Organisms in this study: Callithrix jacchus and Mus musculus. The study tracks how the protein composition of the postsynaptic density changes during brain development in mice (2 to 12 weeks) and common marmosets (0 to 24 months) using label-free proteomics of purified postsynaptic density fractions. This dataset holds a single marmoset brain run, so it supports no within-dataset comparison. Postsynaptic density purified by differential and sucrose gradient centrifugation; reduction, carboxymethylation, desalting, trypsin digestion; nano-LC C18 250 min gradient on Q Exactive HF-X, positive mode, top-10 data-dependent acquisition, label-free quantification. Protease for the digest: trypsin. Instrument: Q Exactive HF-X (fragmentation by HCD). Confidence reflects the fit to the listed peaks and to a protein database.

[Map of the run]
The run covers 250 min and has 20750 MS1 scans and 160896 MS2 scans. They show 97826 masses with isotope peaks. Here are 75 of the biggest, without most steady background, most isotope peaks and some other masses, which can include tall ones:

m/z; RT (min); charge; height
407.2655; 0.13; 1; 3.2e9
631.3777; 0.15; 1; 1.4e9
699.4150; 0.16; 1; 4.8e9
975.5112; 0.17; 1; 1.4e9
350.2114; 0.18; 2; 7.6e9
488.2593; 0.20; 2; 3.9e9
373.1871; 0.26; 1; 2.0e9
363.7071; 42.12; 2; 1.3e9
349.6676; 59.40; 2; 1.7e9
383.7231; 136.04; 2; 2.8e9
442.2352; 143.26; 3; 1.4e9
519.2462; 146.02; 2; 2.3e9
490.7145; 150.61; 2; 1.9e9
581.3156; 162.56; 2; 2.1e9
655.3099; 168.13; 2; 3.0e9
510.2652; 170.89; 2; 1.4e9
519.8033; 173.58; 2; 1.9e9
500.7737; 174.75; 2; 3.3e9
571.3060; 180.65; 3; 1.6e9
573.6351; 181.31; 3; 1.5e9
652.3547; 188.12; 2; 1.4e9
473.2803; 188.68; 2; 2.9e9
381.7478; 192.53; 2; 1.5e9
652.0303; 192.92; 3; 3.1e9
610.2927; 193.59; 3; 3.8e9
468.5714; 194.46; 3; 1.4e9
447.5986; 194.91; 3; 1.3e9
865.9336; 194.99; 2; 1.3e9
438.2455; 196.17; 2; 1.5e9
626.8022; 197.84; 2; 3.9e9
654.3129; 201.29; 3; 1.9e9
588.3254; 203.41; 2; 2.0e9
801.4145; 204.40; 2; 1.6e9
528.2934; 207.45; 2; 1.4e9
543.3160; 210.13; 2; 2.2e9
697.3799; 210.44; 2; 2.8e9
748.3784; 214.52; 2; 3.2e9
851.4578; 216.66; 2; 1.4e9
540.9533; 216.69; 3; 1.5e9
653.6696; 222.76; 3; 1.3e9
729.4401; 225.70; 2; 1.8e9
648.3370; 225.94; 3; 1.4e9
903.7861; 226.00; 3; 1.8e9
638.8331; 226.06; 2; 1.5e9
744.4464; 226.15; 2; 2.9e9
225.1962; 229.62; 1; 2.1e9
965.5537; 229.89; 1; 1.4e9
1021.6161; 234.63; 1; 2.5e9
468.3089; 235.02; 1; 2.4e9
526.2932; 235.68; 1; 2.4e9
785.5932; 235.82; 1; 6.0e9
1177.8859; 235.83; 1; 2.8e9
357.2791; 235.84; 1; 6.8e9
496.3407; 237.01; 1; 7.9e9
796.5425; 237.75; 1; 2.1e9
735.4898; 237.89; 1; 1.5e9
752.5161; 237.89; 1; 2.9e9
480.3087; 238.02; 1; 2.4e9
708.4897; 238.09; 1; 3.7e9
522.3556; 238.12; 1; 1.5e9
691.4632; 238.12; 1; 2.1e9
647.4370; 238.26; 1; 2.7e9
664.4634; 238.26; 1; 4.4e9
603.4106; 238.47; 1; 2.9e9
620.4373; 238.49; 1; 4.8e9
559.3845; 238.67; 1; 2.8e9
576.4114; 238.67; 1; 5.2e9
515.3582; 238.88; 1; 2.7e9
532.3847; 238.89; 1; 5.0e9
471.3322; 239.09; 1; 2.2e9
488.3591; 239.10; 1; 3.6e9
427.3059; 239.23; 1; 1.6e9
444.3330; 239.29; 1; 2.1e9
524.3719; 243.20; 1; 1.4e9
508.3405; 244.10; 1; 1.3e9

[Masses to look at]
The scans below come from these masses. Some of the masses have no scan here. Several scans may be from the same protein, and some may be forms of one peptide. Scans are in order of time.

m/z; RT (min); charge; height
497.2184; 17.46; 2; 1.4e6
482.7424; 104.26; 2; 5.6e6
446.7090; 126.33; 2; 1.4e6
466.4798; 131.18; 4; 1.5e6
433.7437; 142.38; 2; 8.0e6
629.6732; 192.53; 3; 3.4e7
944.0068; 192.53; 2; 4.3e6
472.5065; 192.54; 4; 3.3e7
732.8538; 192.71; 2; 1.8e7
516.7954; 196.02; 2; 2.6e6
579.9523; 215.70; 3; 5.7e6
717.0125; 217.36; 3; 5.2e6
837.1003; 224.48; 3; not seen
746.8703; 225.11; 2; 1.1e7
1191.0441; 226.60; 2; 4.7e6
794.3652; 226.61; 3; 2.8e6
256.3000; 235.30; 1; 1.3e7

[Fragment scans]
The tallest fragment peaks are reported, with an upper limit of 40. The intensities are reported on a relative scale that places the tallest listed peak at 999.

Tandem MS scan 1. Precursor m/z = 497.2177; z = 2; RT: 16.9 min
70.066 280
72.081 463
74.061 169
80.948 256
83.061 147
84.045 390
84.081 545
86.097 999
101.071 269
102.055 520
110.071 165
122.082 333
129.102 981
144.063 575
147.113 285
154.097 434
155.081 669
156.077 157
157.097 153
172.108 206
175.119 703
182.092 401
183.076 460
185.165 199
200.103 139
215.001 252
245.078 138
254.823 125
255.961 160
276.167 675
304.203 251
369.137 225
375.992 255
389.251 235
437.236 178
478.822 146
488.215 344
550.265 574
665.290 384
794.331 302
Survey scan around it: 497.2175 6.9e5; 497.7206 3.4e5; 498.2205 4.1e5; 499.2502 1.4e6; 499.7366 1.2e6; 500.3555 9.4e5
Proposed peptide: QAEDC[Carboxymethyl]ITR
How sure: 99%
Competing matches: none close
Protein: Glutathione S-transferase LANCL1 (LANCL1, F7EEA2)
Assignments: Imm-T (74.061), Imm-E-H2O (84.045), Imm-L/I (86.097), a1 (101.071), Imm-E (102.055), a2 (172.108), y1 (175.119), b2-H2O (182.092), b2-NH3 (183.076), b2 (200.103), internal ED (245.078), y2 (276.167), y3 (389.251), p-H2O^2 (488.215), y4 (550.265), y5 (665.290), y6 (794.331)

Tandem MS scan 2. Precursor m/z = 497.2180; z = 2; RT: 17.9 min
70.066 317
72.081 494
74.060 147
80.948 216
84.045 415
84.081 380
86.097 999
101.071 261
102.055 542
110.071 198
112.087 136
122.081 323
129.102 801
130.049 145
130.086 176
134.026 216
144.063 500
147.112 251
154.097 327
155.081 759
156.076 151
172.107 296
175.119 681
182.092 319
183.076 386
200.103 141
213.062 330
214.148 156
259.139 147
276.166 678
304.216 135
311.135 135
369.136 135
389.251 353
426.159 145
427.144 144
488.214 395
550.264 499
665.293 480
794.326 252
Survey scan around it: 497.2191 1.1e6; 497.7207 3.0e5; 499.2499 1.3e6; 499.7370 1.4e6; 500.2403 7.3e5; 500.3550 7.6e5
The same precursor as scan 1. Recurring here: that scan's b2, y1, y2, y3, y4, y5 and y6.
Proposed peptide: QAEDC[Carboxymethyl]ITR
How sure: 99%
Competing matches: none close
Protein: Glutathione S-transferase LANCL1 (LANCL1, F7EEA2)
Assignments: Imm-T (74.060), Imm-E-H2O (84.045), Imm-L/I (86.097), a1 (101.071), Imm-E (102.055), Imm-R-NH3 (112.087), a2 (172.107), y1 (175.119), b2-H2O (182.092), b2-NH3 (183.076), b2 (200.103), y2-NH3 (259.139), y2 (276.166), b3-H2O (311.135), y3 (389.251), b4-H2O (426.159), b4-NH3 (427.144), p-H2O^2 (488.214), y4 (550.264), y5 (665.293), y6 (794.326)

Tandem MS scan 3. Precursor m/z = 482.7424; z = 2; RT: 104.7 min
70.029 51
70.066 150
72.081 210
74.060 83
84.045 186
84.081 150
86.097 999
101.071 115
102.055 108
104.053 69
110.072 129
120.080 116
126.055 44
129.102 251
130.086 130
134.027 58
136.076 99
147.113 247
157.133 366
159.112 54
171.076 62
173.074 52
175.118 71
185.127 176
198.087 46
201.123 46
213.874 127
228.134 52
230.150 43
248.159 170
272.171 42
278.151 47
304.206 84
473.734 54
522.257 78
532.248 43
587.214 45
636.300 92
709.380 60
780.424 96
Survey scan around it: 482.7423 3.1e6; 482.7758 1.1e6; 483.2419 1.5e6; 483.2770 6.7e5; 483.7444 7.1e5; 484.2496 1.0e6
Proposed peptide: QSLNC[Carboxymethyl]LTK
How sure: 99%
Competing matches: none close
Protein: Glutathione S-transferase LANCL1 (LANCL1, F7EEA2)
Assignments: Imm-T (74.060), Imm-Q-NH3 (84.045), Imm-K-NH3 (84.081), Imm-L/I (86.097), a1 (101.071), y1-H2O (129.102), y1-NH3 (130.086), y1 (147.113), b2-H2O (198.087), y2-H2O (230.150), y2 (248.159), p-H2O^2 (473.734), y4 (522.257), b5-NH3 (587.214), y5 (636.300)

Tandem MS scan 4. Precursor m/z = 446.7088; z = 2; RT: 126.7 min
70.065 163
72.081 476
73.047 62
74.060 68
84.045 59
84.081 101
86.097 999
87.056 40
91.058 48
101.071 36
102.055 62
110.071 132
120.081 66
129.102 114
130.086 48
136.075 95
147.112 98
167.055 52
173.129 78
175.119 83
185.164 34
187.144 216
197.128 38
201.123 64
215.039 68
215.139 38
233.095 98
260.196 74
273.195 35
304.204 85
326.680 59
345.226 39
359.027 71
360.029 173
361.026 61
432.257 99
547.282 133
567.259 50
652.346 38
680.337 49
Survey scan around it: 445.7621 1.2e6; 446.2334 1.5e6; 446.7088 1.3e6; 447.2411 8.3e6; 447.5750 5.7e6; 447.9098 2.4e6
Proposed peptide: not identified

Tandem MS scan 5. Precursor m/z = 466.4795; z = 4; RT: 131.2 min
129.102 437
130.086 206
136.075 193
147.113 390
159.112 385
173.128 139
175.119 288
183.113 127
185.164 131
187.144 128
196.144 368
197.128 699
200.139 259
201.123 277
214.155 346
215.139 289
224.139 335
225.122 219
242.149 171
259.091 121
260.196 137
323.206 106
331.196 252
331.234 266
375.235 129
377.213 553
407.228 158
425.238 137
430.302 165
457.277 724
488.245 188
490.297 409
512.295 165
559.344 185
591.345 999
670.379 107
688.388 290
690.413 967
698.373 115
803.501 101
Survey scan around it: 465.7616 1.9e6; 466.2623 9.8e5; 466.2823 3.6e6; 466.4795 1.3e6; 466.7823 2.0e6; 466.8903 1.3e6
Proposed peptide: SVDLLHASHTGQEPSER
How sure: 60%
Competing matches: none close
Protein: Ankyrin repeat and sterile alpha motif domain-containing protein 1B (ANKS1B, F6YQ59), if the peptide is right
Assignments: a2 (159.112), y1 (175.119), y4 (488.245)

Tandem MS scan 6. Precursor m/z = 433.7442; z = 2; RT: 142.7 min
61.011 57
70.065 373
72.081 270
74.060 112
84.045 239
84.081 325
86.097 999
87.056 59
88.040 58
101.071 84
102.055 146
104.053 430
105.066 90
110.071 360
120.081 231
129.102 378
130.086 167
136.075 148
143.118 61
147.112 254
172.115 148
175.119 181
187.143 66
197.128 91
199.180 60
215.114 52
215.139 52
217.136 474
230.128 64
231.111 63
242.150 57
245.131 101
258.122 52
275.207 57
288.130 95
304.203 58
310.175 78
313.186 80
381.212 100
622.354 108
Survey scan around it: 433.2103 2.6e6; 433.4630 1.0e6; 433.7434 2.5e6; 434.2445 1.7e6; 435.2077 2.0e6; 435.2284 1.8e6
Proposed peptide: MLIQAYK
How sure: 40%
Competing matches: none close
Protein: Glutathione S-transferase LANCL1 (LANCL1, F7EEA2), if the peptide is right
Assignments: Imm-Q-NH3 (84.045), Imm-K-NH3 (84.081), Imm-L/I (86.097), Imm-Q (101.071), Imm-M (104.053), y1-H2O (129.102), y1-NH3 (130.086), Imm-Y (136.075), y1 (147.112), a2 (217.136), internal IQ (242.150), b2 (245.131), y2 (310.175), internal IQA (313.186), y3 (381.212), y5 (622.354)

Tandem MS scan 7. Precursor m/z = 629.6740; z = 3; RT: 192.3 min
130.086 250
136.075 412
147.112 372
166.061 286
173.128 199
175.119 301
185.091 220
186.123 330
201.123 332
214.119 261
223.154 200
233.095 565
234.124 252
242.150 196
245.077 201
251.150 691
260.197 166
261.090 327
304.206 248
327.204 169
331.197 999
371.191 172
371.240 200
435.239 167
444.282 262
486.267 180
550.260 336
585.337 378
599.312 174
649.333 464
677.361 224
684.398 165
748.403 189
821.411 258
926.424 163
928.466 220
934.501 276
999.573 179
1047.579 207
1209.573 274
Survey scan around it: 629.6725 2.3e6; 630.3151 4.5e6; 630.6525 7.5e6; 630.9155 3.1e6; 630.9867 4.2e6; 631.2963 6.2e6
Proposed peptide: LHSLVKPSVDYVC[Carboxymethyl]QLK
How sure: 90%
Competing matches: none close
Protein: Glutathione S-transferase LANCL1 (LANCL1, F7EEA2)
Assignments: y1-NH3 (130.086), Imm-Y (136.075), y1 (147.112), a2 (223.154), b2 (251.150), y2 (260.197), y7 (926.424), y10 (1209.573)

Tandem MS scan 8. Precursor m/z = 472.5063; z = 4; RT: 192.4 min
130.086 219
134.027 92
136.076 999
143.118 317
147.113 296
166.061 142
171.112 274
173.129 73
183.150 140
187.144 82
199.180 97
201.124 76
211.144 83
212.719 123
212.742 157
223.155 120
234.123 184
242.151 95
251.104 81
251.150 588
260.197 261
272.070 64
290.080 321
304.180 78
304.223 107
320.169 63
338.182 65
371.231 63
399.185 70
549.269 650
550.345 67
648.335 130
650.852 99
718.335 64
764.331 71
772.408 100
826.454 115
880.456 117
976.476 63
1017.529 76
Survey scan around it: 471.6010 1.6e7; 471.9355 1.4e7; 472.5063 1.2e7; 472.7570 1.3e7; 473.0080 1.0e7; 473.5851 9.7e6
Same neutral mass as scan 7, at another charge and at about the same time. The peaks in common include scan 7's b2, y1 and y2.
Proposed peptide: LHSLVKPSVDYVC[Carboxymethyl]QLK
How sure: 90%
Competing matches: none close
Protein: Glutathione S-transferase LANCL1 (LANCL1, F7EEA2)
Assignments: y1-NH3 (130.086), Imm-Y (136.076), y1 (147.113), internal SL-CO (173.129), internal SL (201.124), a2 (223.155), internal QL (242.151), b2 (251.150), y2 (260.197), internal C[Carboxymethyl]Q (290.080), b3-H2O (320.169), b3 (338.182), y3-NH3 (371.231), internal PSVD (399.185), y4 (549.269), y5 (648.335)

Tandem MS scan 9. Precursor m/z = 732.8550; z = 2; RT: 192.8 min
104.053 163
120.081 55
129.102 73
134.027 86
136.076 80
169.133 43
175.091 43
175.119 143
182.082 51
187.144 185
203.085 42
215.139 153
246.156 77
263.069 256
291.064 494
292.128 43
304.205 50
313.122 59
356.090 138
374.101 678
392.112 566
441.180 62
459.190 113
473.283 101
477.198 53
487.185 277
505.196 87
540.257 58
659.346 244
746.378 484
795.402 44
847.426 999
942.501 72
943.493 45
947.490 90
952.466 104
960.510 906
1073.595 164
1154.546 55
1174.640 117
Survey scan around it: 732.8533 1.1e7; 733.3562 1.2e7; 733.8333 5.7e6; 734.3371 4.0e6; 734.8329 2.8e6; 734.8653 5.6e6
Proposed peptide: C[Carboxymethyl]ETILTSGENLAR
How sure: 99%
Competing matches: none close
Protein: Glutathione S-transferase LANCL1 (LANCL1, F7EEA2)
Assignments: a1 (134.027), y1 (175.119), internal TI-CO (187.144), internal TI (215.139), y2 (246.156), a2 (263.069), b2 (291.064), b3-H2O (374.101), b3 (392.112), y4 (473.283), a4 (477.198), b4-H2O (487.185), b4 (505.196), y6 (659.346), y7 (746.378), y8 (847.426), y9-H2O (942.501), y9 (960.510), y10 (1073.595), y11 (1174.640)

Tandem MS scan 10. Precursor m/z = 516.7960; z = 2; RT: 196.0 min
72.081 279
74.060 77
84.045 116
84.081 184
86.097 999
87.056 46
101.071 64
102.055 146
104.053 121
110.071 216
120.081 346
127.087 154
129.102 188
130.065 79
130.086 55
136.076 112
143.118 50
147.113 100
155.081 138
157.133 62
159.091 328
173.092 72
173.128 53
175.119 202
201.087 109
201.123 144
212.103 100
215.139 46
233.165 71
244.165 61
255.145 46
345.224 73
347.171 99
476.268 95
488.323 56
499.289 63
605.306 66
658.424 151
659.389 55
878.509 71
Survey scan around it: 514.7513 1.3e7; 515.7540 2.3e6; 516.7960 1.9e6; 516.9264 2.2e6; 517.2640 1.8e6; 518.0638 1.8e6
Proposed peptide: GPGYGILSIR
How sure: 99%
Competing matches: none close
Protein: 2-oxoisovalerate dehydrogenase subunit alpha (BCKDHA, F6YFU7)
Assignments: Imm-L/I (86.097), a2 (127.087), Imm-Y (136.076), b2 (155.081), y1 (175.119), b3 (212.103), y4 (488.323), y6 (658.424), y8 (878.509)

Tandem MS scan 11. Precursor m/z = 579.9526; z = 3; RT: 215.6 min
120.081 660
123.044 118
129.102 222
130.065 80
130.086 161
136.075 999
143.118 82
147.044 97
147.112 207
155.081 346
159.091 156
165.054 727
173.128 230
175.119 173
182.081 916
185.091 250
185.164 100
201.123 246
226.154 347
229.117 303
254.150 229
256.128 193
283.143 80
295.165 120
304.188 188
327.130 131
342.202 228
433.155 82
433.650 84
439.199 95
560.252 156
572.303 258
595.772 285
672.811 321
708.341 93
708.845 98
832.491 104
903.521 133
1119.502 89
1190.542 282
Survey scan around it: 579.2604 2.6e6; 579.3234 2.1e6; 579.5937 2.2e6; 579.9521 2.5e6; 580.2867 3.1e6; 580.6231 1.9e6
Proposed peptide: DLLVHWC[Carboxymethyl]HGAPGVIY
How sure: 99%
Competing matches: none close
Protein: Glutathione S-transferase LANCL1 (LANCL1, F7EEA2)
Assignments: Imm-Y (136.075), internal PG (155.081), Imm-W (159.091), y1 (182.081), a2 (201.123), b2 (229.117), internal PGV (254.150), y2 (295.165), b3 (342.202), b9^2 (560.252), b10^2 (595.772), b12^2 (672.811), b9 (1119.502), b10 (1190.542)

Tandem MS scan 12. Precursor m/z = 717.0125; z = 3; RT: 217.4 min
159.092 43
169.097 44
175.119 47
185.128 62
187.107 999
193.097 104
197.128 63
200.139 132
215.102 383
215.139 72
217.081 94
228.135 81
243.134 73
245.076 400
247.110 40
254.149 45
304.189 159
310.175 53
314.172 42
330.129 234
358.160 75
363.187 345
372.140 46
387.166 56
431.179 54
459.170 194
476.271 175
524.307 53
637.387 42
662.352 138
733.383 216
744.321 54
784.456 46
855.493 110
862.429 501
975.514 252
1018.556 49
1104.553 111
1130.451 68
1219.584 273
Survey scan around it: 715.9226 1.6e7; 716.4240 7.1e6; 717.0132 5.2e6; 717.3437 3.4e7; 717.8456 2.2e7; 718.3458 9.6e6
Proposed peptide: GYGLC[Carboxymethyl]HGAAGNAYAFLTLYK via the M+1 peak
How sure: 90%
Competing matches: none close
Protein: Glutathione S-transferase LANCL1 (LANCL1, F7EEA2)
Assignments: a2 (193.097), y2 (310.175), y4 (524.307), y5 (637.387), y6 (784.456), y7 (855.493), y8 (1018.556), b12 (1130.451)

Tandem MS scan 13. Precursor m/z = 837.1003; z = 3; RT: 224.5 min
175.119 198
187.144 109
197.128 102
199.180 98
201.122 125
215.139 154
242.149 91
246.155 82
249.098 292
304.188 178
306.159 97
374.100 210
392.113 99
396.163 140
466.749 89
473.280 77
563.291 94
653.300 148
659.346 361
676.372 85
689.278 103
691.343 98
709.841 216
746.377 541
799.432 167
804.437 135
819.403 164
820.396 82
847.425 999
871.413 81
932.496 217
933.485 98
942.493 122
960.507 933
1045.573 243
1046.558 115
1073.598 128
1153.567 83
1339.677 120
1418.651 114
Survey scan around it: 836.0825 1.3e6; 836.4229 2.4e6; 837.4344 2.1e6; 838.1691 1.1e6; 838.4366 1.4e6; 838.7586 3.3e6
Relative to scan 9, the neutral mass is about 1044.58 Da heavier. Recurring here: scan 9's y1, y2, y4, y6, y7, y8, y9 and y10.
Proposed peptide: IPQSHIQQIC[Carboxymethyl]ETILTSGENLAR
How sure: 90%
Competing matches: none close
Protein: Glutathione S-transferase LANCL1 (LANCL1, F7EEA2)
Assignments: y1 (175.119), internal TI-CO (187.144), internal TI-H2O (197.128), internal TI (215.139), internal IQ (242.149), y2 (246.155), internal C[Carboxymethyl]ET-H2O (374.100), internal C[Carboxymethyl]ET (392.113), b8^2 (466.749), y4 (473.280), b5 (563.291), y6 (659.346), b6 (676.372), b12-H2O^2 (709.841), y7 (746.377), b7 (804.437), y8 (847.425), b8 (932.496), y9-H2O (942.493), y9 (960.507), b9 (1045.573), y10 (1073.598), b12-H2O (1418.651)

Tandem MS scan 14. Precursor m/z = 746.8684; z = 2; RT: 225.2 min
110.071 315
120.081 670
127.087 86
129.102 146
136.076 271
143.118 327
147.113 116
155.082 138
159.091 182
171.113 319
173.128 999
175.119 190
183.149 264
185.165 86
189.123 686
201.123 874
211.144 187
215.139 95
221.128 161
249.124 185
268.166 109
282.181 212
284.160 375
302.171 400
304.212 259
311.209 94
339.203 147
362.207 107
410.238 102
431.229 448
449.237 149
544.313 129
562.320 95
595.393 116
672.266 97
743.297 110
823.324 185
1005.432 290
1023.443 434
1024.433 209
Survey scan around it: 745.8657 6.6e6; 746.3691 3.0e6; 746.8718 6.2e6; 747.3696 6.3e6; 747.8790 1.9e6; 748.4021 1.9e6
Proposed peptide: SITFLC[Carboxymethyl]GDAGPLAVA
How sure: 90%
Competing matches: none close
Protein: Glutathione S-transferase LANCL1 (LANCL1, F7EEA2)
Assignments: Imm-F (120.081), internal GP-CO (127.087), internal GP (155.082), y2-H2O (171.113), a2 (173.128), internal PL-CO (183.149), y2 (189.123), b2 (201.123), internal PL (211.144), internal IT (215.139), internal TF-CO (221.128), internal TF (249.124), internal GPL (268.166), internal PLA (282.181), b3-H2O (284.160), b3 (302.171), internal AGPL (339.203), internal ITF (362.207), b4-H2O (431.229), b4 (449.237), b5-H2O (544.313), b5 (562.320), b10-H2O (1005.432), b10 (1023.443)

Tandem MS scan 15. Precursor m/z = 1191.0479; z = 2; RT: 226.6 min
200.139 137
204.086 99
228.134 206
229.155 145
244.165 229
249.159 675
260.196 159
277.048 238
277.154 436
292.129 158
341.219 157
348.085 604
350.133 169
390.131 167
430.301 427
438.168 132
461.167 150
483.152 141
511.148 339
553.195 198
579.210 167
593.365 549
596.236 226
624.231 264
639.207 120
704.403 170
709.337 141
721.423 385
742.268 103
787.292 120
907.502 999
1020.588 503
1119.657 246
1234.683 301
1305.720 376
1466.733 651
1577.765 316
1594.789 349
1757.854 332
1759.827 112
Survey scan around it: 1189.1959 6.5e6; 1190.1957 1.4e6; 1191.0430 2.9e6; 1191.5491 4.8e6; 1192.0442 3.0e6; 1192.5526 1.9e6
Proposed peptide: YLC[Carboxymethyl]DAYQC[Carboxymethyl]ADVIWQYGLLK
How sure: 99%
Competing matches: none close
Protein: Glutathione S-transferase LANCL1 (LANCL1, F7EEA2)
Assignments: a2 (249.159), y2 (260.196), internal C[Carboxymethyl]D (277.048), b2 (277.154), internal YQ (292.129), internal C[Carboxymethyl]DA (348.085), internal DAY (350.133), internal LC[Carboxymethyl]D (390.131), y4 (430.301), b3 (438.168), internal LC[Carboxymethyl]DA (461.167), internal C[Carboxymethyl]DAY (511.148), b4 (553.195), y5 (593.365), a5 (596.236), b5 (624.231), y6-NH3 (704.403), y6 (721.423), b6 (787.292), y7 (907.502), y8 (1020.588), y9 (1119.657), y10 (1234.683), y11 (1305.720), y12 (1466.733), y13-NH3 (1577.765), y13 (1594.789), y14 (1757.854)

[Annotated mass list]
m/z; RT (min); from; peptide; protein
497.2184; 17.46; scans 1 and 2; QAEDC[Carboxymethyl]ITR; LANCL1
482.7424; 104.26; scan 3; QSLNC[Carboxymethyl]LTK; LANCL1
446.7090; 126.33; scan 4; unlabelled; -
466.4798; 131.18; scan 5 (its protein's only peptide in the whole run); SVDLLHASHTGQEPSER (uncertain); ANKS1B, if the peptide is right (rests on one peptide)
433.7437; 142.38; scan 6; MLIQAYK (only a guess); LANCL1, if the peptide is right
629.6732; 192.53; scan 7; LHSLVKPSVDYVC[Carboxymethyl]QLK; LANCL1
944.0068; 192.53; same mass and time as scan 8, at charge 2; LHSLVKPSVDYVC[Carboxymethyl]QLK; LANCL1
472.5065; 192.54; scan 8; LHSLVKPSVDYVC[Carboxymethyl]QLK; LANCL1
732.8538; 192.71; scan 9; C[Carboxymethyl]ETILTSGENLAR; LANCL1
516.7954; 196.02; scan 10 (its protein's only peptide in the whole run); GPGYGILSIR; BCKDHA (rests on one peptide)
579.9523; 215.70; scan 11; DLLVHWC[Carboxymethyl]HGAPGVIY; LANCL1
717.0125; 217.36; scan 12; GYGLC[Carboxymethyl]HGAAGNAYAFLTLYK via the M+1 peak; LANCL1
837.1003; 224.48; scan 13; IPQSHIQQIC[Carboxymethyl]ETILTSGENLAR; LANCL1
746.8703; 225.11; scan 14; SITFLC[Carboxymethyl]GDAGPLAVA; LANCL1
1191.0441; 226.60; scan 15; YLC[Carboxymethyl]DAYQC[Carboxymethyl]ADVIWQYGLLK; LANCL1
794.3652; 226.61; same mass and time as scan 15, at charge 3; YLC[Carboxymethyl]DAYQC[Carboxymethyl]ADVIWQYGLLK; LANCL1
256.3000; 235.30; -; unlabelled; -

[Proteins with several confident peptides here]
- Scans 1, 2, 3, 7, 8, 9, 11, 12, 13, 14 and 15: 9 peptides of Glutathione S-transferase LANCL1 (LANCL1, F7EEA2). These scans cover residues 94-101, 103-117, 129-136, 174-195, 240-255, 270-284, 298-316 and 318-337 of its 399 residues. Scan 6 may belong here too.